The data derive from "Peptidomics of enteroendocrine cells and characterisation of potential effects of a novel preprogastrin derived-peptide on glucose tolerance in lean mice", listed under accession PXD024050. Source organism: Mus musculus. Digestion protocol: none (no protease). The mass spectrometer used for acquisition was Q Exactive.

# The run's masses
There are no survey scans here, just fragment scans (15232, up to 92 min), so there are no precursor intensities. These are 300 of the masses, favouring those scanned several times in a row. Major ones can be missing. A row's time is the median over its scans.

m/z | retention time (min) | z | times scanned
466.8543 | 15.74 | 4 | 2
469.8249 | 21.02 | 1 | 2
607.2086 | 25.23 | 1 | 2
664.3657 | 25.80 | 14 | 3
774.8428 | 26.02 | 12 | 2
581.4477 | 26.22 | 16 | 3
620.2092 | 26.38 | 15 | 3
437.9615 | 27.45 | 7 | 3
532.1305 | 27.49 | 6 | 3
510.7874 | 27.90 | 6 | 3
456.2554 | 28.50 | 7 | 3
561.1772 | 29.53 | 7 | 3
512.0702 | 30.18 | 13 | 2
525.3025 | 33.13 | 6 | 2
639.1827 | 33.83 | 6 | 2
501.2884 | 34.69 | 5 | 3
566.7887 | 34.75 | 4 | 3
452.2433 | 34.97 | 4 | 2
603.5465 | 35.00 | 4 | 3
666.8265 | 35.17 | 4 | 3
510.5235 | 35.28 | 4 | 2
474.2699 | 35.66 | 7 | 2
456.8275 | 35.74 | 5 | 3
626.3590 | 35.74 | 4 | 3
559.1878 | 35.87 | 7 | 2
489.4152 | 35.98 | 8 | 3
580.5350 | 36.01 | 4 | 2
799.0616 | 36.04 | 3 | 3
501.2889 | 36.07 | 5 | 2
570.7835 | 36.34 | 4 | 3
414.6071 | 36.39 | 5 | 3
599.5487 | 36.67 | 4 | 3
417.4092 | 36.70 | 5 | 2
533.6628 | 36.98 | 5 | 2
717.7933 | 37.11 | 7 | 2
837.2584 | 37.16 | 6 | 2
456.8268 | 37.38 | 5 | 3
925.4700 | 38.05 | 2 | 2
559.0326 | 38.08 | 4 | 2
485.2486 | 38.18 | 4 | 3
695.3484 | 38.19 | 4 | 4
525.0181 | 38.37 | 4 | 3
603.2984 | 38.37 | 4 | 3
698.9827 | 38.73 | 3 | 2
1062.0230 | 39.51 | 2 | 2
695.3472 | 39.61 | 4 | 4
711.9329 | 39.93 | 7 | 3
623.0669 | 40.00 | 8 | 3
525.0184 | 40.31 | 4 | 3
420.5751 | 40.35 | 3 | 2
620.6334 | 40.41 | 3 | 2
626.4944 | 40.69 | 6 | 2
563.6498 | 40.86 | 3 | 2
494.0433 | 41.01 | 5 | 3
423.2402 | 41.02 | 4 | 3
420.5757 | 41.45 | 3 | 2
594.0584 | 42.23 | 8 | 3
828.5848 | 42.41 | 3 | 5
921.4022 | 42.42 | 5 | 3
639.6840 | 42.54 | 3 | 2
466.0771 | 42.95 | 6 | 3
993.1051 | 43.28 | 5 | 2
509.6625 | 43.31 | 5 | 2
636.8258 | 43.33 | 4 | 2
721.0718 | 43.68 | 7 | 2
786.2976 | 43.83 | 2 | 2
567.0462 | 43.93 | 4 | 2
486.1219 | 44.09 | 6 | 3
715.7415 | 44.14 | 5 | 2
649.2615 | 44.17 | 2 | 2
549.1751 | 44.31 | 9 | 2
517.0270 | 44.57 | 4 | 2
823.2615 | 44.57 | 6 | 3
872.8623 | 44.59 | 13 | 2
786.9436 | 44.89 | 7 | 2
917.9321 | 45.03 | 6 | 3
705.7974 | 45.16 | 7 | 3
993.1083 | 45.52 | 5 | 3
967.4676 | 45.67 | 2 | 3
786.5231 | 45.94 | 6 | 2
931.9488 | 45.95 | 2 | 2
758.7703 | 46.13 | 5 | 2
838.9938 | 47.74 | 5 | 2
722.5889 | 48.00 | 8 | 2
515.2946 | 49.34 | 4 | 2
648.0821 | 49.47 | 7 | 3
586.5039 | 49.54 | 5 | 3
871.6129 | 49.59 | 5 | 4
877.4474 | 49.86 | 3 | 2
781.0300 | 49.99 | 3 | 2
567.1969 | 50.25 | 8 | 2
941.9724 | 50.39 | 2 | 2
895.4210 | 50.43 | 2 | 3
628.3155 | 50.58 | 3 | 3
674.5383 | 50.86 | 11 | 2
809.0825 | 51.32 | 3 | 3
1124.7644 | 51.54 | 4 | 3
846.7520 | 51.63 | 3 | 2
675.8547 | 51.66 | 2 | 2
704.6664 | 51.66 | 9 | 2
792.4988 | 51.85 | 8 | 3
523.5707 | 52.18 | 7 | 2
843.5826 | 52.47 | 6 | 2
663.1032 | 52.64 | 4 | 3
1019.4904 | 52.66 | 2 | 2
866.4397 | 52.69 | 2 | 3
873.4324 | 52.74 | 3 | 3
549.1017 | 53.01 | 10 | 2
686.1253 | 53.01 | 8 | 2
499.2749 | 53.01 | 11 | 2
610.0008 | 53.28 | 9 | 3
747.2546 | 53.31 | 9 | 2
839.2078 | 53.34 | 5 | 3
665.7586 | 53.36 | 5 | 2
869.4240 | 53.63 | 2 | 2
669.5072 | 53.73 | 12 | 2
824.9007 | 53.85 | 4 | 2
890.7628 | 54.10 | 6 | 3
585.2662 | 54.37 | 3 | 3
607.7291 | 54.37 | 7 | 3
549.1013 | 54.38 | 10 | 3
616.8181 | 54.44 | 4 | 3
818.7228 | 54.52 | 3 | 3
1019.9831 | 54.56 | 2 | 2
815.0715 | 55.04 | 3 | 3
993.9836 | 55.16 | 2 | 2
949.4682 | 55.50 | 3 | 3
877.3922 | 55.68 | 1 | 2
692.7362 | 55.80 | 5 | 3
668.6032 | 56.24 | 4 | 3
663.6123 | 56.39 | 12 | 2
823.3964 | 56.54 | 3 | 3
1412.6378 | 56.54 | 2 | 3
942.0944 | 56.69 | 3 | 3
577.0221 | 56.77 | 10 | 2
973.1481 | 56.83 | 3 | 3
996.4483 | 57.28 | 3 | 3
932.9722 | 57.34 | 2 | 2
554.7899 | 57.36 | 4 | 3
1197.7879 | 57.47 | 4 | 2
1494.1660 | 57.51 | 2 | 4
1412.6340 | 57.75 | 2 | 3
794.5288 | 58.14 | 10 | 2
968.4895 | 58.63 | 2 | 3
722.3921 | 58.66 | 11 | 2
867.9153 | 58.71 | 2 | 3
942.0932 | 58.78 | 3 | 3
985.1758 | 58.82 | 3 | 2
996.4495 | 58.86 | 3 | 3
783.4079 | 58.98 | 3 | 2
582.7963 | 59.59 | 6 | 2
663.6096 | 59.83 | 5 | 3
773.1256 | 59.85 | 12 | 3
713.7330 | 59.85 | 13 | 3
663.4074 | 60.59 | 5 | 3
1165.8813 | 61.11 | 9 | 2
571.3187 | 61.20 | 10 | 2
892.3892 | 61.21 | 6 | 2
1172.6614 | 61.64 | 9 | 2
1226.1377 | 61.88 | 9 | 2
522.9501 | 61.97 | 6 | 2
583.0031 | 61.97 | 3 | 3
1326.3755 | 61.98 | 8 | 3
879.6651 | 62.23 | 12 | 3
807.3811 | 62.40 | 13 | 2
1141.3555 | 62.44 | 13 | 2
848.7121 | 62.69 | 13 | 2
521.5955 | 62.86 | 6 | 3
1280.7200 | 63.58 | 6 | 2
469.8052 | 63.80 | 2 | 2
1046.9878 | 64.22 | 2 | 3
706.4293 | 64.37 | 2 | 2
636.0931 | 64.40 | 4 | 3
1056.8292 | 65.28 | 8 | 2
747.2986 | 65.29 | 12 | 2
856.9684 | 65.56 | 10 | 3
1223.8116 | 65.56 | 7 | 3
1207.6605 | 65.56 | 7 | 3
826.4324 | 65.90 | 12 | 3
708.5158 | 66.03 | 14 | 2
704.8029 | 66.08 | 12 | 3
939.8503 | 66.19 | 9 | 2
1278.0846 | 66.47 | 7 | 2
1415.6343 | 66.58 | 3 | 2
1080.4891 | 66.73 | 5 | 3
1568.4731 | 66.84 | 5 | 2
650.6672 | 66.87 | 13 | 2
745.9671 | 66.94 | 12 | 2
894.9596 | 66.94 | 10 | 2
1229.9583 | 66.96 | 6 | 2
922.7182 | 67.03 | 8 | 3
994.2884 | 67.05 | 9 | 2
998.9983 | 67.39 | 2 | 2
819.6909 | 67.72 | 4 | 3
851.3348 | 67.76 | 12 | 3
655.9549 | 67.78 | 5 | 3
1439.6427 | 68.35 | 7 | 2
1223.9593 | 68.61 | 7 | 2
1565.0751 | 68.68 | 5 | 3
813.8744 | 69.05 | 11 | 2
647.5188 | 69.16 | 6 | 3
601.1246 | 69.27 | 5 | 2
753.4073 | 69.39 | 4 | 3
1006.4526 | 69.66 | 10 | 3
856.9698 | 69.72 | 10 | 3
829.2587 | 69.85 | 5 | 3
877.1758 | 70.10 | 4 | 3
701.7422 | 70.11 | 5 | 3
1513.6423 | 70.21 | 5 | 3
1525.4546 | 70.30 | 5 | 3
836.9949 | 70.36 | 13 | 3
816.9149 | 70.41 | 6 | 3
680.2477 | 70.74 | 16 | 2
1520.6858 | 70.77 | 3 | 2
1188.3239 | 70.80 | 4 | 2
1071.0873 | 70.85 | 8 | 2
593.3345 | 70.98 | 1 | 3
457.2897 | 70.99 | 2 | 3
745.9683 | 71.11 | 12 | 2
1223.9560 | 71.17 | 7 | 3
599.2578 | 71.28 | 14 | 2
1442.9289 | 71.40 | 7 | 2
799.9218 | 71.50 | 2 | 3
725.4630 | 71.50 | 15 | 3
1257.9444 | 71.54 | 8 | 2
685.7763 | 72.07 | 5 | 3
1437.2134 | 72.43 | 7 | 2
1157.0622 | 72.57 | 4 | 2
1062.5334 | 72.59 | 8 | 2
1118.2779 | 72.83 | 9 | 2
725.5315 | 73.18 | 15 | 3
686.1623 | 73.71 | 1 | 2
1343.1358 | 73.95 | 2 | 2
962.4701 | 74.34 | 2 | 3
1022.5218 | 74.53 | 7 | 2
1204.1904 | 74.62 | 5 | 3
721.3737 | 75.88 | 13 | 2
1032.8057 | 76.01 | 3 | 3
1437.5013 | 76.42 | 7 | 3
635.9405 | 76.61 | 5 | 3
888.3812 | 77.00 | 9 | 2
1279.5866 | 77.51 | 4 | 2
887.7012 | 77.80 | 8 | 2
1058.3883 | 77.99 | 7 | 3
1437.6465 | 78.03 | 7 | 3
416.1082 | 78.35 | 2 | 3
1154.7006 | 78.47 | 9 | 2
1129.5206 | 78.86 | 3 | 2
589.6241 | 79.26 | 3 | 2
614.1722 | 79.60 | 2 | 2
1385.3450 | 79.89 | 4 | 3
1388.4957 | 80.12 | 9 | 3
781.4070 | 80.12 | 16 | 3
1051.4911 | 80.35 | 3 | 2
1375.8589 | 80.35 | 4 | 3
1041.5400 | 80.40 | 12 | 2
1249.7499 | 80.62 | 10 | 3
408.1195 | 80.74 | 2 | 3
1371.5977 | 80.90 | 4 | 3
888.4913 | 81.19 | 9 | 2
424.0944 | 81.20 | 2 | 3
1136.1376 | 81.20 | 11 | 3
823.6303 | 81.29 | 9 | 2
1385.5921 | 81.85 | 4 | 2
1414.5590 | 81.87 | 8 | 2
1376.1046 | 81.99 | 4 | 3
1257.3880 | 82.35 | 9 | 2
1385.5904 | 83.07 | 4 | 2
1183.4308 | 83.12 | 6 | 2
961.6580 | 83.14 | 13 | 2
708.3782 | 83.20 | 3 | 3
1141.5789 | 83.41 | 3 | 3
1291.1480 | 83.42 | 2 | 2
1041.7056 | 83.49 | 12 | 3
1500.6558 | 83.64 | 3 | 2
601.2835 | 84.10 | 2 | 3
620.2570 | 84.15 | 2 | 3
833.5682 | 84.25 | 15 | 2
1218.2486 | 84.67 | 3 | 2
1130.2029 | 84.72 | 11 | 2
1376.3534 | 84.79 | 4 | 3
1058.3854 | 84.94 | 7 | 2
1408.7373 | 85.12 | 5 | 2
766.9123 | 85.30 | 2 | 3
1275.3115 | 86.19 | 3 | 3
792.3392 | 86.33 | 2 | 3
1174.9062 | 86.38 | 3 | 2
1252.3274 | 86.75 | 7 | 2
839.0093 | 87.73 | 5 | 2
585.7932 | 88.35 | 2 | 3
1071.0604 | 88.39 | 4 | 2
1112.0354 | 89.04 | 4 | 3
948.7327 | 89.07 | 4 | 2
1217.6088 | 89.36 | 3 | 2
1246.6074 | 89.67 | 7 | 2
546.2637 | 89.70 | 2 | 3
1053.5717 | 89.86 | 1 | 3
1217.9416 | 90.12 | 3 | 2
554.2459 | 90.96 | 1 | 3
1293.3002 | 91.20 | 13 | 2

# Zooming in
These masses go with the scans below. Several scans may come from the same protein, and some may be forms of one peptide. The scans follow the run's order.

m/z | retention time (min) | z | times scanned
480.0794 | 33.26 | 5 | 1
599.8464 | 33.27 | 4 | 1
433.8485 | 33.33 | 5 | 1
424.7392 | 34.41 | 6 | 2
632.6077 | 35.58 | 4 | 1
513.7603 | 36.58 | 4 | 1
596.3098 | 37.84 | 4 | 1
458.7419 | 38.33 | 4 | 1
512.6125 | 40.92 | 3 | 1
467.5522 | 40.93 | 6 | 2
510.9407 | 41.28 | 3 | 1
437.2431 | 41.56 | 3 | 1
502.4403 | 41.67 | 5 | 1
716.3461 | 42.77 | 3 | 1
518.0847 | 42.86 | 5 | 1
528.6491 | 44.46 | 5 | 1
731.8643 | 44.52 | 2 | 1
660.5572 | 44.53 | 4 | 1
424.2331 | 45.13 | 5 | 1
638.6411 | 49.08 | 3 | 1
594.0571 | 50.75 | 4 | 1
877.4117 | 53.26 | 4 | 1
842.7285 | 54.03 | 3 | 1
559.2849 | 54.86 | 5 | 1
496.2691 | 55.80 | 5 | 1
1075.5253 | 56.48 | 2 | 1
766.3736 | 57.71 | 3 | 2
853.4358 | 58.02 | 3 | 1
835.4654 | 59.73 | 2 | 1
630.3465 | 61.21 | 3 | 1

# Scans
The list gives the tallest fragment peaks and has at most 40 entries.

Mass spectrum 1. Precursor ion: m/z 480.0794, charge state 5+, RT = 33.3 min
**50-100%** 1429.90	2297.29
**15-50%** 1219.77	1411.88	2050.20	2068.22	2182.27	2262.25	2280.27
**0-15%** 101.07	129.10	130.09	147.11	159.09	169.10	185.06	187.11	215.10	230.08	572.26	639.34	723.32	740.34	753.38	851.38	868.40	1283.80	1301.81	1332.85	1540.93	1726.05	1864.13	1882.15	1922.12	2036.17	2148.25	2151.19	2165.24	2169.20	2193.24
Peak labels: 147.11 (y1 +K) | 1219.77 (y10) | 1332.85 (y11 +L) | 1429.90 (y12 +P) | 1726.05 (y15 +PAQ) | 1882.15 (y16 +R) | 2068.22 (y17 +W) | 2182.27 (y18 +N) | 2297.29 (y19 +D) | 215.10 (b2 +VD) | 129.10 (y1-H2O) | 130.09 (y1-NH3) | 1411.88 (y12-H2O) | 1540.93 (y13-NH3) | 1864.13 (y16-H2O) | 2050.20 (y17-H2O) | 2165.24 (y18-NH3) | 2280.27 (y19-NH3) | 187.11 (a2) | 169.10 (int(PA)) | 230.08 (int(DN)) | 572.26 (int(DNWR)) | 101.07 (imm(Q)) | 159.09 (imm(W))
Hits: {"VDNWRPAQPLKNRKIKASFK": "highly likely, 90%"}

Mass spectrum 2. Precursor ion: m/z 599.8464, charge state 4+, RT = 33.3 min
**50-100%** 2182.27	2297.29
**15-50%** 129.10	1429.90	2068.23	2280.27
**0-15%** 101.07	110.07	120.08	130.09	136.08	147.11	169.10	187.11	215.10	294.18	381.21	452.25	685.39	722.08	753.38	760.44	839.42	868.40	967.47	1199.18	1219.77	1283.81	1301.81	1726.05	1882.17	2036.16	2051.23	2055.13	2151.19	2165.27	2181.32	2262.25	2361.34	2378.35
The same neutral mass as scan 1, in a different charge state and at about the same time. Shared peaks include that scan's b2, y1, y10, y12, y15, y17, y18 and y19.
Peak labels: 147.11 (y1 +K) | 294.18 (y2 +F) | 381.21 (y3 +S) | 452.25 (y4 +A) | 1219.77 (y10) | 1429.90 (y12 +PL) | 1726.05 (y15 +PAQ) | 2068.23 (y17 +WR) | 2182.27 (y18 +N) | 2297.29 (y19 +D) | 215.10 (b2 +VD) | 839.42 (b7) | 967.47 (b8 +Q) | 129.10 (y1-H2O) | 130.09 (y1-NH3) | 2280.27 (y19-NH3) | 187.11 (a2) | 169.10 (int(PA)) | 120.08 (imm(F))
Hits: {"VDNWRPAQPLKNRKIKASFK": "almost certain, 99%"}

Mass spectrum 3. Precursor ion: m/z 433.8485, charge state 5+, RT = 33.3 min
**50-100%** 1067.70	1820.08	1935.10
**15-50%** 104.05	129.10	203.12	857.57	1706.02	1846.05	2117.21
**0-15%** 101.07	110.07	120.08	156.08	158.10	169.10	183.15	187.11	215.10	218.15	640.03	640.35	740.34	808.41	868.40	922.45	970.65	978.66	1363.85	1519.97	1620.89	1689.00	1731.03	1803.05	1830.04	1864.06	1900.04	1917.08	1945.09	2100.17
Peak labels: 218.15 (y2 +KA) | 857.57 (y7) | 970.65 (y8 +L) | 1067.70 (y9 +P) | 1363.85 (y12 +PAQ) | 1519.97 (y13 +R) | 1706.02 (y14 +W) | 1820.08 (y15 +N) | 1935.10 (y16 +D) | 1689.00 (y14-NH3) | 1803.05 (y15-NH3) | 1917.08 (y16-H2O) | 203.12 (a2) | 169.10 (int(PA)) | 187.11 (int(VD-CO)) | 215.10 (int(VD)) | 101.07 (imm(Q)) | 104.05 (imm(M))
Hits: {"MVDNWRPAQPLKNRKIKA": "almost certain, 99%"}

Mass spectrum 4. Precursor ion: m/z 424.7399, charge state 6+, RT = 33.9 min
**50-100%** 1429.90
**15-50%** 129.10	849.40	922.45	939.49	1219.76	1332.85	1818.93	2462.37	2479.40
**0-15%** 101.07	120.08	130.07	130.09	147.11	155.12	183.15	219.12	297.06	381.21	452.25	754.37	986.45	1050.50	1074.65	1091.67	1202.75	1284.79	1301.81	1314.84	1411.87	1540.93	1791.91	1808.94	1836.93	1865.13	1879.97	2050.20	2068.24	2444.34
Compared with scan 1, the neutral mass is about 147.04 Da heavier. Recurring here: that scan's y1, y10, y11, y12 and y17.
Peak labels: 147.11 (y1 +K) | 381.21 (y3 +SF) | 452.25 (y4 +A) | 1091.67 (y9) | 1219.76 (y10 +K) | 1332.85 (y11 +L) | 1429.90 (y12 +P) | 2068.24 (y17) | 986.45 (b8) | 129.10 (y1-H2O) | 130.09 (y1-NH3) | 1074.65 (y9-NH3) | 1314.84 (y11-H2O) | 1540.93 (y13-NH3) | 1865.13 (y16-NH3) | 922.45 (b8-CH4SO) | 1050.50 (b9-CH4SO) | 219.12 (a2) | 101.07 (imm(Q)) | 120.08 (imm(F))
Hits: {"M(ox)VDNWRPAQPLKNRKIKASFK": "more likely than not, 80%", "MVDNW(ox)RPAQPLKNRKIKASFK": "less likely, 5%"}

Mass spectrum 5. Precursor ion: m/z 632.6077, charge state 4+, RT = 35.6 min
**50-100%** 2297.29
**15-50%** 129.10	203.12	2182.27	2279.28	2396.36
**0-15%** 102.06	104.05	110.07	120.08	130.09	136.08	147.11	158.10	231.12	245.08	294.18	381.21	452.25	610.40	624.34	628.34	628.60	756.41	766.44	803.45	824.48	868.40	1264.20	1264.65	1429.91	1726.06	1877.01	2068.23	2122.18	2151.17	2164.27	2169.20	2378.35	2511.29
Compared with scan 1, the neutral mass is about 131.04 Da heavier. Recurring here: scan 1's y1, y12, y15, y17, y18 and y19.
Peak labels: 147.11 (y1 +K) | 294.18 (y2 +F) | 381.21 (y3 +S) | 452.25 (y4 +A) | 1429.91 (y12) | 1726.06 (y15 +PAQ) | 2068.23 (y17 +WR) | 2182.27 (y18 +N) | 2297.29 (y19 +D) | 766.44 (y19³⁺) | 2396.36 (y20 +V) | 231.12 (b2 +MV) | 129.10 (y1-H2O) | 130.09 (y1-NH3) | 2164.27 (y18-H2O) | 2279.28 (y19-H2O) | 2378.35 (y20-H2O) | 203.12 (a2) | 1264.20 (p²⁺) | 104.05 (imm(M)) | 120.08 (imm(F))
Hits: {"MVDNWRPAQPLKNRKIKASFK": "almost certain, 99%"}

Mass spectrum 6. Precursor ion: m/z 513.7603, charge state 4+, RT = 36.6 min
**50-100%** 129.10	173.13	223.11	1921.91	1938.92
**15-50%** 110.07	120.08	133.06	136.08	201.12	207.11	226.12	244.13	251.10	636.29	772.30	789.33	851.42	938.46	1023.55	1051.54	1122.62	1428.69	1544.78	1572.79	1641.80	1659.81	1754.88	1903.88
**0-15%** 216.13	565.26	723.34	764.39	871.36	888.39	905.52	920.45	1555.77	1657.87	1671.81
Peak labels: 133.06 (y1 +N) | 789.33 (y7) | 888.39 (y8 +V) | 1938.92 (y18) | 201.12 (b2 +IS) | 1051.54 (b10) | 772.30 (y7-NH3) | 871.36 (y8-NH3) | 1428.69 (y14-NH3) | 1671.81 (y16-NH3) | 1921.91 (y18-NH3) | 1754.88 (b17-H2O) | 173.13 (a2) | 1023.55 (a10) | 216.13 (int(SK)) | 223.11 (int(SY-CO)) | 244.13 (int(DK)) | 251.10 (int(SY)) | 110.07 (imm(H)) | 120.08 (imm(F)) | 136.08 (imm(Y))
Hits: {"ISYDKAASKSIVNNGHSFN": "highly likely, 90%"}

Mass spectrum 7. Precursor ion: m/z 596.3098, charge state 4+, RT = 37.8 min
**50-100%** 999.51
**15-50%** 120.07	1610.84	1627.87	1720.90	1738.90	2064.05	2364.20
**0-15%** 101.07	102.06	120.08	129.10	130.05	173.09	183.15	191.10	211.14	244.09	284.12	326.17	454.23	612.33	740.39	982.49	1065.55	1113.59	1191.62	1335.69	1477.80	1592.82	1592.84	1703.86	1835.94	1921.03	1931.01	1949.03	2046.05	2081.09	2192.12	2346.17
Peak labels: 120.07 (y1 +T) | 191.10 (y2 +A) | 999.51 (b8) | 1610.84 (b14) | 1738.90 (b15 +Q) | 1835.94 (b16 +P) | 1949.03 (b17 +L) | 2064.05 (b18 +D) | 2192.12 (b19 +Q) | 102.06 (y1-H2O) | 173.09 (y2-H2O) | 982.49 (b8-NH3) | 1477.80 (b13-H2O) | 1592.84 (b14-H2O) | 1720.90 (b15-H2O) | 1931.01 (b17-H2O) | 2046.05 (b18-H2O) | 1921.03 (a17) | 183.15 (int(PL-CO)) | 211.14 (int(PL)) | 244.09 (int(DQ)) | 326.17 (int(PLD)) | 454.23 (int(DQPL))
Hits: {"GTRRHLYDPKLGTDQPLDQAT": "highly likely, 90%"}

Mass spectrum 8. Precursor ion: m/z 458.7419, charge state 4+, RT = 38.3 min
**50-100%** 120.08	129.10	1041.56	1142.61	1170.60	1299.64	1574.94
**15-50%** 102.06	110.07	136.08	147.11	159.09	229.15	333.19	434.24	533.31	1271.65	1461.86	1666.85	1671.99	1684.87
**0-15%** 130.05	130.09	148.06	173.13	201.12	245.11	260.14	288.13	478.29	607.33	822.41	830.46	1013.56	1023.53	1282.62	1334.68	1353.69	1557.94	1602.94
Peak labels: 147.11 (y1 +K) | 333.19 (y2 +W) | 434.24 (y3 +T) | 533.31 (y4 +V) | 1684.87 (y13) | 830.46 (b6) | 1041.56 (b8 +PN) | 1170.60 (b9 +E) | 1299.64 (b10 +E) | 129.10 (y1-H2O) | 130.09 (y1-NH3) | 1666.85 (y13-H2O) | 1282.62 (b10-NH3) | 1013.56 (a8) | 1142.61 (a9) | 1271.65 (a10) | 173.13 (int(VT-CO)) | 201.12 (int(VT)) | 260.14 (int(TW-CO)) | 288.13 (int(TW)) | 102.06 (imm(E)) | 120.08 (imm(F)) | 159.09 (imm(W))
Hits: {"FQRELRPNEEVTWK": "almost certain, 99%"}

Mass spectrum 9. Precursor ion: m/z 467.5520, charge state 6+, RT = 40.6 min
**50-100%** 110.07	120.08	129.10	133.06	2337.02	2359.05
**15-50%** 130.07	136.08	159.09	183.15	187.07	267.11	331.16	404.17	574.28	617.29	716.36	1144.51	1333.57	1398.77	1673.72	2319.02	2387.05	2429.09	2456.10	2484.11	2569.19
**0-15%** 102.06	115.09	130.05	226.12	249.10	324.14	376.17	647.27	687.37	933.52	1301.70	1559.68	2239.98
Peak labels: 133.06 (y1 +N) | 130.05 (b1 +(ac)-S) | 267.11 (b2 +H) | 404.17 (b3 +H) | 647.27 (b5 +WG) | 324.14 (b5²⁺) | 1559.68 (b13) | 1673.72 (b14 +N) | 2239.98 (b18) | 2387.05 (b19 +F) | 2484.11 (b20 +P) | 187.07 (y2-NH3) | 249.10 (b2-H2O) | 1144.51 (b9-H2O) | 102.06 (a1) | 376.17 (a3) | 2359.05 (a19) | 2456.10 (a20) | 110.07 (imm(H)) | 120.08 (imm(F)) | 136.08 (imm(Y)) | 159.09 (imm(W))
Hits: {"(ac)-SHHWGYSKHNGPENWHKDFPIAN": "almost certain, 99%"}

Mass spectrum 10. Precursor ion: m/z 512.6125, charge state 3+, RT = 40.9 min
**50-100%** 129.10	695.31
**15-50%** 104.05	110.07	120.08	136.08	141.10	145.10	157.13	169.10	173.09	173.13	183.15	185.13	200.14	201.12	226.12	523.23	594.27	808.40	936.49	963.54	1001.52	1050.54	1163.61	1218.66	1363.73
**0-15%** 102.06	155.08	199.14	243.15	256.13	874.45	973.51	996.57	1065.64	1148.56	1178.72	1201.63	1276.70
Peak labels: 523.23 (y4) | 594.27 (y5 +A) | 695.31 (y6 +T) | 808.40 (y7 +I) | 936.49 (y8 +K) | 1050.54 (y9 +N) | 1163.61 (y10 +I) | 1276.70 (y11 +L) | 1363.73 (y12 +S) | 173.09 (b2 +AT) | 155.08 (b2-H2O) | 996.57 (b10-NH3) | 145.10 (a2) | 173.13 (int(SL-CO)) | 201.12 (int(SL)) | 243.15 (int(NK))
Hits: {"ATSLINKITASRTC(cam)": "almost certain, 99%"}

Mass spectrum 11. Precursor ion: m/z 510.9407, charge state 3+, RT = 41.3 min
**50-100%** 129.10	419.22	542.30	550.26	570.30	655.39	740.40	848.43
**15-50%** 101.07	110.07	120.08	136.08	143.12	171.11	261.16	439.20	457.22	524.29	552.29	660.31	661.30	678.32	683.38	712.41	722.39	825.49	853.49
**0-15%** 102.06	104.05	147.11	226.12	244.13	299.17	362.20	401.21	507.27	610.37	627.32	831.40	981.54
Peak labels: 147.11 (y1 +K) | 261.16 (y2 +N) | 362.20 (y3 +T) | 419.22 (y4 +G) | 550.26 (y5 +M) | 678.32 (y6 +Q) | 848.43 (y8 +GL) | 457.22 (b4) | 570.30 (b5 +I) | 683.38 (b6 +I) | 740.40 (b7 +G) | 853.49 (b8 +L) | 981.54 (b9 +Q) | 129.10 (y1-H2O) | 244.13 (y2-NH3) | 401.21 (y4-H2O) | 660.31 (y6-H2O) | 661.30 (y6-NH3) | 831.40 (y8-NH3) | 439.20 (b4-H2O) | 552.29 (b5-H2O) | 722.39 (b7-H2O) | 627.32 (b12-NH3²⁺) | 102.06 (a1) | 542.30 (a5) | 655.39 (a6) | 712.41 (a7) | 825.49 (a8) | 143.12 (int(IG-CO)) | 171.11 (int(IG)) | 299.17 (int(GLQ)) | 101.07 (imm(Q)) | 104.05 (imm(M))
Hits: {"EGRNIIGLQMGTNK": "almost certain, 99%"}

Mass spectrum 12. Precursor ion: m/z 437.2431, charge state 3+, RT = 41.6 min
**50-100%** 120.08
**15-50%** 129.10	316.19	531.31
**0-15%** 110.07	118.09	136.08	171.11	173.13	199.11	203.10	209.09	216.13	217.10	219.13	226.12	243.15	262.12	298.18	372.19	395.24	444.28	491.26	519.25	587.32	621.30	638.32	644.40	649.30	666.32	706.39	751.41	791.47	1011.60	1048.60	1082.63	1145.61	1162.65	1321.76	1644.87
Peak labels: 118.09 (y1 +V) | 219.13 (y2 +T) | 316.19 (y3 +P) | 444.28 (y4 +K) | 531.31 (y5 +S) | 644.40 (y6 +L) | 791.47 (y7 +F) | 1048.60 (y9 +KE) | 1162.65 (y10 +N) | 262.12 (b2 +FN) | 519.25 (b4 +KE) | 666.32 (b5 +F) | 298.18 (y3-H2O) | 1145.61 (y10-NH3) | 649.30 (b5-NH3) | 638.32 (a5) | 171.11 (int(PT-CO)) | 199.11 (int(PT)) | 216.13 (int(SK)) | 243.15 (int(NK)) | 372.19 (int(NKE)) | 120.08 (imm(F))
Hits: {"FNKEFLSKPTV": "almost certain, 99%"}

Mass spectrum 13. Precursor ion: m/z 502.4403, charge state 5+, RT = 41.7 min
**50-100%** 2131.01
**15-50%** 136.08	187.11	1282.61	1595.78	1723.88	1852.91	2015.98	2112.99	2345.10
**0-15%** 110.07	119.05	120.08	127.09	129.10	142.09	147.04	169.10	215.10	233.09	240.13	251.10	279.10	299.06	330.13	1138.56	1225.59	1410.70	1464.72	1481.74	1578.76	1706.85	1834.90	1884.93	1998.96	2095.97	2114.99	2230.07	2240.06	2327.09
Peak labels: 1138.56 (y8) | 1225.59 (y9 +S) | 1282.61 (y10 +G) | 1410.70 (y11 +K) | 1481.74 (y12 +A) | 1595.78 (y13 +N) | 1723.88 (y14 +K) | 1852.91 (y15 +E) | 2015.98 (y16 +Y) | 2131.01 (y17 +D) | 2230.07 (y18 +V) | 2345.10 (y19 +D) | 279.10 (b2 +YD) | 1464.72 (y12-NH3) | 1578.76 (y13-NH3) | 1706.85 (y14-NH3) | 1834.90 (y15-H2O) | 1998.96 (y16-NH3) | 2112.99 (y17-H2O) | 2327.09 (y19-H2O) | 251.10 (a2) | 187.11 (int(DV-CO)) | 215.10 (int(DV)) | 330.13 (int(DVD)) | 136.08 (imm(Y))
Hits: {"YDVDYEKNAKGSNYWRNRVM": "almost certain, 99%"}

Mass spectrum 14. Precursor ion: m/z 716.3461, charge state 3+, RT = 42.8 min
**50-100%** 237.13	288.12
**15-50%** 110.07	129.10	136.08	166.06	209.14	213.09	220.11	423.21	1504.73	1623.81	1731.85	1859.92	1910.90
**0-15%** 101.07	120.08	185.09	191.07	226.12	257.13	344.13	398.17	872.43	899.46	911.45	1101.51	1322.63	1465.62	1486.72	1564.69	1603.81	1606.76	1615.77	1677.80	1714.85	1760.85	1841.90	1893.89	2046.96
Peak labels: 191.07 (y2 +DG) | 288.12 (y3 +P) | 899.46 (y9) | 1910.90 (y17) | 237.13 (b2 +VH) | 423.21 (b3 +W) | 1101.51 (b9) | 1504.73 (b13) | 1603.81 (b14 +V) | 1731.85 (b15 +Q) | 1859.92 (b16 +Q) | 398.17 (y4-H2O) | 1893.89 (y17-NH3) | 911.45 (b7-H2O) | 1486.72 (b13-H2O) | 1714.85 (b15-NH3) | 1841.90 (b16-H2O) | 209.14 (a2) | 185.09 (int(PD-CO)) | 213.09 (int(PD)) | 226.12 (int(QP)) | 257.13 (int(QQ)) | 101.07 (imm(Q)) | 110.07 (imm(H)) | 120.08 (imm(F)) | 136.08 (imm(Y))
Hits: {"VHWNTKYGDFGKAVQQPDG": "almost certain, 99%"}

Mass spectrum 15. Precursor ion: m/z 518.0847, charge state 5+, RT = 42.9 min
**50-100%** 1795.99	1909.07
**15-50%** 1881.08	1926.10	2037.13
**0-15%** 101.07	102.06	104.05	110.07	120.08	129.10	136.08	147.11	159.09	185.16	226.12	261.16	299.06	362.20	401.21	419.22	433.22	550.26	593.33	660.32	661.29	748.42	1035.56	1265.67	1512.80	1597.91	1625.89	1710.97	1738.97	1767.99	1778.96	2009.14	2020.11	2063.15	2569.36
Against scan 11, this peptide measures about 1055.59 Da heavier. Shared peaks include scan 11's y1, y2, y3, y4 and y5. Moved by the same mass: that scan's b4 to 1512.80 (b12 here), b5 to 1625.89 (b13 here), b6 to 1738.97 (b14 here), b7 to 1795.99 (b15 here), b8 to 1909.07 (b16 here).
Peak labels: 147.11 (y1 +K) | 261.16 (y2 +N) | 362.20 (y3 +T) | 419.22 (y4 +G) | 550.26 (y5 +M) | 433.22 (b3 +RFE) | 1512.80 (b12) | 1625.89 (b13 +I) | 1738.97 (b14 +I) | 1795.99 (b15 +G) | 1909.07 (b16 +L) | 2037.13 (b17 +Q) | 129.10 (y1-H2O) | 401.21 (y4-H2O) | 660.32 (y6-H2O) | 661.29 (y6-NH3) | 1778.96 (b15-NH3) | 2020.11 (b17-NH3) | 1710.97 (a14) | 1767.99 (a15) | 1881.08 (a16) | 2009.14 (a17) | 101.07 (imm(Q)) | 102.06 (imm(E)) | 104.05 (imm(M)) | 120.08 (imm(F))
Hits: {"RFEPEKLREGRNIIGLQMGTNK": "almost certain, 99%"}

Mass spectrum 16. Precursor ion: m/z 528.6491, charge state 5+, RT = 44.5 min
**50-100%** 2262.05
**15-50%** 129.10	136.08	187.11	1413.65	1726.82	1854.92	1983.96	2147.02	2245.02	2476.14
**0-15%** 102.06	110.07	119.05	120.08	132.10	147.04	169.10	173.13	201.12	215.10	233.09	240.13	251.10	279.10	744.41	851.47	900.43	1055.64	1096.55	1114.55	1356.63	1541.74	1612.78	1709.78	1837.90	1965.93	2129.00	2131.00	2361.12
Compared with scan 13, this peptide measures about 131.04 Da heavier. Recurring here: scan 13's b2. Shifted by that mass: that scan's y9 to 1356.63 (y10 here), y10 to 1413.65 (y11 here), y11 to 1541.74 (y12 here), y12 to 1612.78 (y13 here), y13 to 1726.82 (y14 here).
Peak labels: 1356.63 (y10) | 1413.65 (y11 +G) | 1541.74 (y12 +K) | 1612.78 (y13 +A) | 1726.82 (y14 +N) | 1854.92 (y15 +K) | 1983.96 (y16 +E) | 2147.02 (y17 +Y) | 2262.05 (y18 +D) | 2361.12 (y19 +V) | 2476.14 (y20 +D) | 279.10 (b2 +YD) | 1709.78 (y14-NH3) | 1837.90 (y15-NH3) | 2129.00 (y17-H2O) | 2245.02 (y18-NH3) | 251.10 (a2) | 187.11 (int(DV-CO)) | 215.10 (int(DV)) | 102.06 (imm(E)) | 136.08 (imm(Y))
Hits: {"YDVDYEKNAKGSNYWRNRVMM": "almost certain, 99%"}

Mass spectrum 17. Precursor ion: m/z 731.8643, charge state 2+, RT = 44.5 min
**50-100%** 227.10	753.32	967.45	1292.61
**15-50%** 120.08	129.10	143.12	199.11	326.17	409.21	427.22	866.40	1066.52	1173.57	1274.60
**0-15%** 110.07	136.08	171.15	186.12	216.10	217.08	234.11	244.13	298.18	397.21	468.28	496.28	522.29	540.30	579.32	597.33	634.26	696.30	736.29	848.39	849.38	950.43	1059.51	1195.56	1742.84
Peak labels: 234.11 (y2 +NT) | 696.30 (y6) | 753.32 (y7 +G) | 866.40 (y8 +I) | 967.45 (y9 +T) | 1066.52 (y10 +V) | 1195.56 (y11 +E) | 1292.61 (y12 +P) | 397.21 (b4) | 496.28 (b5 +V) | 597.33 (b6 +T) | 216.10 (y2-H2O) | 217.08 (y2-NH3) | 736.29 (y7-NH3) | 848.39 (y8-H2O) | 849.38 (y8-NH3) | 950.43 (y9-NH3) | 1274.60 (y12-H2O) | 579.32 (b6-H2O) | 143.12 (a2) | 468.28 (a5) | 186.12 (int(GK)) | 199.11 (int(PE-CO)) | 227.10 (int(PE)) | 326.17 (int(PEV)) | 427.22 (int(PEVT)) | 540.30 (int(PEVTI))
Hits: {"GLPEVTIGKC(cam)SSNT": "almost certain, 99%"}

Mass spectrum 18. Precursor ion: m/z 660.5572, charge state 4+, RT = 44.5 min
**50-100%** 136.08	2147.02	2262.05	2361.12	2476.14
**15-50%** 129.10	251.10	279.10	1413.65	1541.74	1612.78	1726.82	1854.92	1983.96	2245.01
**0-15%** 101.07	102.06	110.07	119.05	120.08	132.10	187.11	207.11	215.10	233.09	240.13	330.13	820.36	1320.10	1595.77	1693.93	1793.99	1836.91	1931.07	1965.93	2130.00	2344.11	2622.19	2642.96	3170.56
The same neutral mass as scan 16, at another charge and at about the same time. Recurring here: that scan's y13, y14, y15, y16, y17, y18, y19 and y20.
Peak labels: 1413.65 (y11) | 1541.74 (y12 +K) | 1612.78 (y13 +A) | 1726.82 (y14 +N) | 1854.92 (y15 +K) | 1983.96 (y16 +E) | 2147.02 (y17 +Y) | 2262.05 (y18 +D) | 2361.12 (y19 +V) | 2476.14 (y20 +D) | 279.10 (b2 +YD) | 1836.91 (y15-H2O) | 2130.00 (y17-NH3) | 2245.01 (y18-NH3) | 2344.11 (y19-NH3) | 251.10 (a2) | 1320.10 (p²⁺) | 187.11 (int(DV-CO)) | 215.10 (int(DV)) | 330.13 (int(DVD)) | 102.06 (imm(E)) | 136.08 (imm(Y))
Hits: {"YDVDYEKNAKGSNYWRNRVMM": "almost certain, 99%"}

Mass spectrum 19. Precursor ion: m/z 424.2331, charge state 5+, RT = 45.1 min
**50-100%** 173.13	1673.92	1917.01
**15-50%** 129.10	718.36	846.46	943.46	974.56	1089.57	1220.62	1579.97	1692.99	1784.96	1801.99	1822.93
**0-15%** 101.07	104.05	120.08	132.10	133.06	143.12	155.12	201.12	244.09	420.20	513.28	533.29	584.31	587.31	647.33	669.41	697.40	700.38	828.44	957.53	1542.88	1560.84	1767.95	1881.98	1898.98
Peak labels: 420.20 (y3 +RNM) | 533.29 (y4 +I) | 647.33 (y5 +N) | 718.36 (y6 +A) | 846.46 (y7 +K) | 974.56 (y8 +K) | 1089.57 (y9 +D) | 1220.62 (y10 +M) | 1560.84 (y13 +RAI) | 1673.92 (y14 +I) | 1801.99 (y15 +Q) | 1917.01 (y16 +D) | 201.12 (b2 +TV) | 957.53 (y8-NH3) | 1784.96 (y15-NH3) | 1898.98 (y16-H2O) | 173.13 (a2) | 244.09 (int(DQ)) | 513.28 (int(DQIR)) | 101.07 (imm(Q)) | 104.05 (imm(M))
Hits: {"TVDQIRAIMDKKANIRNM": "almost certain, 99%"}

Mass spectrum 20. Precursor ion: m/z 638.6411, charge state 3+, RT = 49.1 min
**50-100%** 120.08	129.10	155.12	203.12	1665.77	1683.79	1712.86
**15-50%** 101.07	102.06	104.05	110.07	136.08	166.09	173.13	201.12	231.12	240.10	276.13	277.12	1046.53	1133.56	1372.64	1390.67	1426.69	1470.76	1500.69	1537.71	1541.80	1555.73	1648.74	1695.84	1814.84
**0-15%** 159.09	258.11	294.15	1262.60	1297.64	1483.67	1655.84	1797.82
Peak labels: 166.09 (y1 +F) | 294.15 (y2 +Q) | 1297.64 (y11) | 1426.69 (y12 +E) | 1555.73 (y13 +E) | 1683.79 (y14 +Q) | 1814.84 (y15 +M) | 231.12 (b2 +VM) | 276.13 (y2-H2O) | 277.12 (y2-NH3) | 1046.53 (y9-NH3) | 1133.56 (y10-NH3) | 1537.71 (y13-H2O) | 1665.77 (y14-H2O) | 1797.82 (y15-NH3) | 203.12 (a2) | 240.10 (int(QE-H2O)) | 258.11 (int(QE)) | 101.07 (imm(Q)) | 102.06 (imm(E)) | 104.05 (imm(M)) | 120.08 (imm(F))
Hits: {"VMQEEFSRDGKALEQF": "highly likely, 90%"}

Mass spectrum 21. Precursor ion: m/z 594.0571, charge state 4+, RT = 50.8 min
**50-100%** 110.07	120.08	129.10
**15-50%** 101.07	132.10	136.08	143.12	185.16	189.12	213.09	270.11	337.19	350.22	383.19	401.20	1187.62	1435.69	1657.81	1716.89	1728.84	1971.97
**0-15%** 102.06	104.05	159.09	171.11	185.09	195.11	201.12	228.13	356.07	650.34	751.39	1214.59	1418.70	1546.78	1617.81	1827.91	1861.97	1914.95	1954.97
Peak labels: 132.10 (y1 +L) | 189.12 (y2 +G) | 401.20 (y4 +PD) | 350.22 (b3 +LVH) | 650.34 (b5 +WN) | 751.39 (b6 +T) | 1214.59 (b10) | 1546.78 (b13 +FGK) | 1617.81 (b14 +A) | 1716.89 (b15 +V) | 171.11 (y2-H2O) | 383.19 (y4-H2O) | 1827.91 (b16-NH3) | 185.16 (a2) | 185.09 (int(PD-CO)) | 213.09 (int(PD)) | 228.13 (int(VQ)) | 270.11 (int(PDG)) | 101.07 (imm(Q)) | 110.07 (imm(H)) | 120.08 (imm(F)) | 136.08 (imm(Y)) | 159.09 (imm(W))
Hits: {"LVHWNTKYGDFGKAVQQPDGL": "almost certain, 99%"}

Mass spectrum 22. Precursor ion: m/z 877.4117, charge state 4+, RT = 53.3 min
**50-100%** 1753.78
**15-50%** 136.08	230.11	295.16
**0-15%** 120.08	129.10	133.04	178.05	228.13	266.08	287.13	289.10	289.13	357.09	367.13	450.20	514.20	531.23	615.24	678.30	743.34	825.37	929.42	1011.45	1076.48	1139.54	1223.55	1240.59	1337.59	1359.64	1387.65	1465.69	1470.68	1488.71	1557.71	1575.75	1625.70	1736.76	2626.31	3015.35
Peak labels: no ion series assigned
Hits: unknown

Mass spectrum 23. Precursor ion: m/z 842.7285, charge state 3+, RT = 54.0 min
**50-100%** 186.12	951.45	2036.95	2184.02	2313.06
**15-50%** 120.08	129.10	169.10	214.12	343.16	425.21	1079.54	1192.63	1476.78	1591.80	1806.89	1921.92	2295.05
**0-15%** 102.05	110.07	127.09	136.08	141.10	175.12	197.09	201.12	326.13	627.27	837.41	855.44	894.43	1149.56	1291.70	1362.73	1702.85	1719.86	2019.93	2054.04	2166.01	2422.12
Peak labels: 175.12 (y1 +R) | 425.21 (y3 +SY) | 627.27 (y5 +SD) | 837.41 (y7 +PL) | 894.43 (y8 +G) | 951.45 (y9 +G) | 1079.54 (y10 +K) | 1192.63 (y11 +L) | 1291.70 (y12 +V) | 1362.73 (y13 +A) | 1476.78 (y14 +N) | 1591.80 (y15 +D) | 1719.86 (y16 +Q) | 1806.89 (y17 +S) | 1921.92 (y18 +D) | 2036.95 (y19 +D) | 2184.02 (y20 +F) | 2313.06 (y21 +E) | 214.12 (b2 +NV) | 343.16 (b3 +E) | 1702.85 (y16-NH3) | 2019.93 (y19-NH3) | 2166.01 (y20-H2O) | 2295.05 (y21-H2O) | 197.09 (b2-NH3) | 326.13 (b3-NH3) | 186.12 (a2) | 201.12 (int(LS)) | 102.05 (imm(E)) | 120.08 (imm(F)) | 136.08 (imm(Y))
Hits: {"NVEFDDSQDNAVLKGGPLSDSYR": "almost certain, 99%"}

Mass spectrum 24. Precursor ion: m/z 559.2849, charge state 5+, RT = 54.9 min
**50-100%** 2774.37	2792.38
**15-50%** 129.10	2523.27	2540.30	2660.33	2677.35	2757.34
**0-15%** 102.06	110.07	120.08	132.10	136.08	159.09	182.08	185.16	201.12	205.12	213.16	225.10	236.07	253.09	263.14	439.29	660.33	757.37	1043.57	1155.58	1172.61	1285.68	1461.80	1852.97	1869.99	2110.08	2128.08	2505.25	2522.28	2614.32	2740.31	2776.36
Peak labels: 1043.57 (y10) | 1172.61 (y11 +E) | 1285.68 (y12 +I) | 1869.99 (y16) | 2540.30 (y21) | 2677.35 (y22 +H) | 253.09 (b2 +DH) | 2660.33 (b22) | 1155.58 (y11-NH3) | 1852.97 (y16-NH3) | 2110.08 (y18-NH3) | 2522.28 (y21-H2O) | 2523.27 (y21-NH3) | 225.10 (a2) | 2792.38 (p) | 102.06 (imm(E)) | 110.07 (imm(H)) | 159.09 (imm(W))
Hits: {"DHQREQELREWIEGVTGRRIGNN": "highly likely, 90%"}

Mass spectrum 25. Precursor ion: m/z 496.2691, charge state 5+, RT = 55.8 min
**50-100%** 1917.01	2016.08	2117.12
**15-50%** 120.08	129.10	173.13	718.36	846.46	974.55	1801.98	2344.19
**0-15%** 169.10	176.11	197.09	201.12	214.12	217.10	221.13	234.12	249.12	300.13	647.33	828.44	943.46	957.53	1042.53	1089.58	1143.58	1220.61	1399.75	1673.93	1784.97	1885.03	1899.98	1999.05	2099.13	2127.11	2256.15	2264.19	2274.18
Relative to scan 19, this peptide measures about 360.18 Da heavier. Shared peaks include that scan's y6, y7, y8, y9, y10, y14, y15 and y16.
Peak labels: 647.33 (y5) | 718.36 (y6 +A) | 846.46 (y7 +K) | 974.55 (y8 +K) | 1089.58 (y9 +D) | 1220.61 (y10 +M) | 1673.93 (y14) | 1801.98 (y15 +Q) | 1917.01 (y16 +D) | 2016.08 (y17 +V) | 2117.12 (y18 +T) | 2264.19 (y19 +F) | 214.12 (b2 +VN) | 957.53 (y8-NH3) | 1784.97 (y15-NH3) | 1899.98 (y16-NH3) | 1999.05 (y17-NH3) | 2099.13 (y18-H2O) | 197.09 (b2-NH3) | 173.13 (int(TV-CO)) | 201.12 (int(TV)) | 221.13 (int(FT-CO)) | 249.12 (int(FT)) | 120.08 (imm(F))
Hits: {"VNFTVDQIRAIMDKKANIRNM": "almost certain, 99%"}

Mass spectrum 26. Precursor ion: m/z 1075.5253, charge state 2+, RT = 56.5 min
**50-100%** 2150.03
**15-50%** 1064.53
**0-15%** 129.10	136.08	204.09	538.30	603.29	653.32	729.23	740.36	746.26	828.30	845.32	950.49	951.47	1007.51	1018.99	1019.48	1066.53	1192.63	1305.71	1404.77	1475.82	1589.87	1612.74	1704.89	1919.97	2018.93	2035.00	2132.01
Peak labels: 538.30 (y4) | 653.32 (y5 +D) | 740.36 (y6 +S) | 950.49 (y8 +PL) | 1007.51 (y9 +G) | 1064.53 (y10 +G) | 1192.63 (y11 +K) | 1305.71 (y12 +L) | 1404.77 (y13 +V) | 1475.82 (y14 +A) | 1589.87 (y15 +N) | 1704.89 (y16 +D) | 1919.97 (y18 +SQ) | 2035.00 (y19 +D) | 746.26 (b7) | 845.32 (b8 +V) | 1612.74 (b16) | 2018.93 (b19 +SYR) | 729.23 (b7-NH3) | 828.30 (b8-NH3) | 2150.03 (p) | 136.08 (imm(Y))
Hits: {"DDSQDNAVLKGGPLSDSYRL": "almost certain, 99%"}

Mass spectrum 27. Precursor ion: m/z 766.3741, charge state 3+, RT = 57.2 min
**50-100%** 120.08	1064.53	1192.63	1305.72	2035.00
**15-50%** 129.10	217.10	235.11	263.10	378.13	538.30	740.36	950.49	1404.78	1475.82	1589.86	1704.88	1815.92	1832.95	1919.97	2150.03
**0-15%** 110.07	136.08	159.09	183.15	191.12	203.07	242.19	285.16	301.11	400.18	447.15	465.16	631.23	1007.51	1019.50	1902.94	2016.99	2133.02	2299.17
Compared with scan 26, the neutral mass is about 147.06 Da heavier. Shared peaks include scan 26's y11, y12, y13, y14, y15, y16, y18 and y19.
Peak labels: 538.30 (y4) | 740.36 (y6 +SD) | 950.49 (y8 +PL) | 1007.51 (y9 +G) | 1064.53 (y10 +G) | 1192.63 (y11 +K) | 1305.72 (y12 +L) | 1404.78 (y13 +V) | 1475.82 (y14 +A) | 1589.86 (y15 +N) | 1704.88 (y16 +D) | 1832.95 (y17 +Q) | 1919.97 (y18 +S) | 2035.00 (y19 +D) | 2150.03 (y20 +D) | 263.10 (b2 +FD) | 378.13 (b3 +D) | 465.16 (b4 +S) | 1815.92 (y17-NH3) | 1902.94 (y18-NH3) | 2016.99 (y19-H2O) | 2133.02 (y20-NH3) | 447.15 (b4-H2O) | 235.11 (a2) | 203.07 (int(DS)) | 242.19 (int(LK)) | 285.16 (int(NAV)) | 301.11 (int(DNA)) | 400.18 (int(DNAV)) | 120.08 (imm(F)) | 136.08 (imm(Y))
Hits: {"FDDSQDNAVLKGGPLSDSYRL": "almost certain, 99%"}

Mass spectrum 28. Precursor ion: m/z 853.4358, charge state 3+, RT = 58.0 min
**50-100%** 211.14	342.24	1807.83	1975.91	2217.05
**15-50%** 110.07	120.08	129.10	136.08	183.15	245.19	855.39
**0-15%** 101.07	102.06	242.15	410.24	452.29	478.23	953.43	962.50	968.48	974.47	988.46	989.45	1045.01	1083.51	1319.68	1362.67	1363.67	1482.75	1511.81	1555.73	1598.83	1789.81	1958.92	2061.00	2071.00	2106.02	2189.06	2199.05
Peak labels: 245.19 (y2 +LL) | 342.24 (y3 +P) | 855.39 (b8) | 968.48 (b9 +I) | 1083.51 (b10 +D) | 1555.73 (b15) | 1807.83 (b17 +HD) | 1975.91 (b19 +PA) | 988.46 (b19²⁺) | 1045.01 (b20²⁺ +L) | 2217.05 (b21 +Q) | 452.29 (y4-H2O) | 1789.81 (b17-H2O) | 2071.00 (b20-H2O) | 2199.05 (b21-H2O) | 2189.06 (a21) | 183.15 (int(PL-CO)) | 211.14 (int(PL)) | 242.15 (int(LQ)) | 410.24 (int(PALQ)) | 110.07 (imm(H))
Hits: {"GDRQSPVDIDTATAQHDPALQPLL": "highly likely, 90%"}

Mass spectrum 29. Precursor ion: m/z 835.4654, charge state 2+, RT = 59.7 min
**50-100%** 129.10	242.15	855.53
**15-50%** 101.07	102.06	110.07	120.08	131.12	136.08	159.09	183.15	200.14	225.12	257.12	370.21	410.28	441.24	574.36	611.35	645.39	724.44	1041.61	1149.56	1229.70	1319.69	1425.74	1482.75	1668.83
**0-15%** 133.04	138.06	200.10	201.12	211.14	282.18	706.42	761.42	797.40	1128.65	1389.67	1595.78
Peak labels: 574.36 (y5) | 645.39 (y6 +A) | 855.53 (y8 +PL) | 1041.61 (y9 +W) | 1128.65 (y10 +S) | 1229.70 (y11 +T) | 242.15 (b2 +LQ) | 370.21 (b3 +Q) | 441.24 (b4 +A) | 1425.74 (b13) | 225.12 (b2-NH3) | 797.40 (b7-H2O) | 761.42 (b14-NH3²⁺) | 282.18 (int(PLA)) | 410.28 (int(PLAK)) | 611.35 (int(PLAKNS)) | 101.07 (imm(Q)) | 159.09 (imm(W))
Hits: {"LQQATSWPLAKNSIL": "almost certain, 99%"}

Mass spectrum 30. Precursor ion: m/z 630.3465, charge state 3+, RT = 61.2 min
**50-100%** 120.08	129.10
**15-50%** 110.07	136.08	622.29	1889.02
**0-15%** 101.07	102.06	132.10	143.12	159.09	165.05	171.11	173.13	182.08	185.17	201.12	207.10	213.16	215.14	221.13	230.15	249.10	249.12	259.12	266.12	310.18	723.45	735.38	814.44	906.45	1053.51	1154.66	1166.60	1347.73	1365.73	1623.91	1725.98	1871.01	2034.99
Peak labels: 182.08 (y1 +Y) | 310.18 (y2 +K) | 723.45 (y6) | 1154.66 (y10) | 1623.91 (y14) | 266.12 (b2 +HQ) | 622.29 (b5 +LEN) | 735.38 (b6 +I) | 906.45 (b8 +GN) | 1053.51 (b9 +F) | 1166.60 (b10 +I) | 1365.73 (b12 +KA) | 249.10 (b2-NH3) | 1347.73 (b12-H2O) | 1889.02 (p) | 143.12 (int(IG-CO)) | 171.11 (int(IG)) | 215.14 (int(IT)) | 230.15 (int(TK)) | 101.07 (imm(Q)) | 102.06 (imm(E)) | 110.07 (imm(H)) | 120.08 (imm(F)) | 136.08 (imm(Y))
Hits: {"HQLENIGNFIKAITKY": "almost certain, 99%"}

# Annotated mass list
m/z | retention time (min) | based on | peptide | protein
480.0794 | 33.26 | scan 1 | VDNWRPAQPLKNRKIKASFK | Ca2
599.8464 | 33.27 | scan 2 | VDNWRPAQPLKNRKIKASFK | Ca2
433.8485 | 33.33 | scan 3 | MVDNWRPAQPLKNRKIKA | Ca2
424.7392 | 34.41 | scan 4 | M(ox)VDNWRPAQPLKNRKIKASFK (site uncertain) | Ca2
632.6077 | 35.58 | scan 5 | MVDNWRPAQPLKNRKIKASFK | Ca2
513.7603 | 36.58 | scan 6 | ISYDKAASKSIVNNGHSFN | Ca2
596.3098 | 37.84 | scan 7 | GTRRHLYDPKLGTDQPLDQAT | Cnn1
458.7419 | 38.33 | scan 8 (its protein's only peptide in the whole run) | FQRELRPNEEVTWK | Ndufb1 (rests on one peptide)
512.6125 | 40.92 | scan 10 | ATSLINKITASRTC(cam) | Scgb1b27
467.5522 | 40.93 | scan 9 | (ac)-SHHWGYSKHNGPENWHKDFPIAN | Ca2
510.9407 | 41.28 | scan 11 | EGRNIIGLQMGTNK | Cnn1
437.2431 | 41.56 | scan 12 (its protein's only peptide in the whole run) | FNKEFLSKPTV | Pla2g4a (rests on one peptide)
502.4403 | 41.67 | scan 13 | YDVDYEKNAKGSNYWRNRVM | Pdia3
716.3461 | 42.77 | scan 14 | VHWNTKYGDFGKAVQQPDG | Ca2
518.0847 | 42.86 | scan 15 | RFEPEKLREGRNIIGLQMGTNK | Cnn1
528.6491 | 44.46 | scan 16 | YDVDYEKNAKGSNYWRNRVMM | Pdia3
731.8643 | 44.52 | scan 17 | GLPEVTIGKC(cam)SSNT | Bpifa2
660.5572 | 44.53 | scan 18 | YDVDYEKNAKGSNYWRNRVMM | Pdia3
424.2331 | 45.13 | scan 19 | TVDQIRAIMDKKANIRNM | Eef2
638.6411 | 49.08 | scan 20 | VMQEEFSRDGKALEQF | Pdia3
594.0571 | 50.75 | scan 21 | LVHWNTKYGDFGKAVQQPDGL | Ca2
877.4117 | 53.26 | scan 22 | unknown | -
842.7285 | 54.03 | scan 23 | NVEFDDSQDNAVLKGGPLSDSYR | Ca2
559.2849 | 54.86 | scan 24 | DHQREQELREWIEGVTGRRIGNN | Cnn1
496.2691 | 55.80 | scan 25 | VNFTVDQIRAIMDKKANIRNM | Eef2
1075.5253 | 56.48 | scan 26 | DDSQDNAVLKGGPLSDSYRL | Ca2
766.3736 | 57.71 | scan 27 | FDDSQDNAVLKGGPLSDSYRL | Ca2
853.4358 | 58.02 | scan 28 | GDRQSPVDIDTATAQHDPALQPLL | Ca2
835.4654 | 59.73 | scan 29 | LQQATSWPLAKNSIL | Bpifa2
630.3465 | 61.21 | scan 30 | HQLENIGNFIKAITKY | Cnn1

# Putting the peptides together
- Scans 1, 2, 3, 4, 5, 6, 9, 14, 21, 23, 26, 27 and 28: 11 peptides of Carbonic anhydrase 2 (Ca2, P00920). These scans cover residues 2-90, 120-140 and 240-260 of its 260 residues.
- Scans 7, 11, 15, 24 and 30: 5 peptides of Calponin-1 (Cnn1, Q08091). These scans cover residues 27-49, 83-98, 151-172 and 183-203 of its 297 residues.
- Scans 13, 16, 18 and 20: 3 peptides of Protein disulfide-isomerase A3 (Pdia3, P27773). These scans cover residues 265-285 and 337-352 of its 505 residues.
- Scans 17 and 29: 2 peptides of BPI fold-containing family A member 2 (Bpifa2, P07743). These scans cover residues 53-67 and 152-165 of its 235 residues.
- Scans 19 and 25: 2 peptides of Elongation factor 2 (Eef2, P58252). These scans cover residues 2-22 of its 858 residues.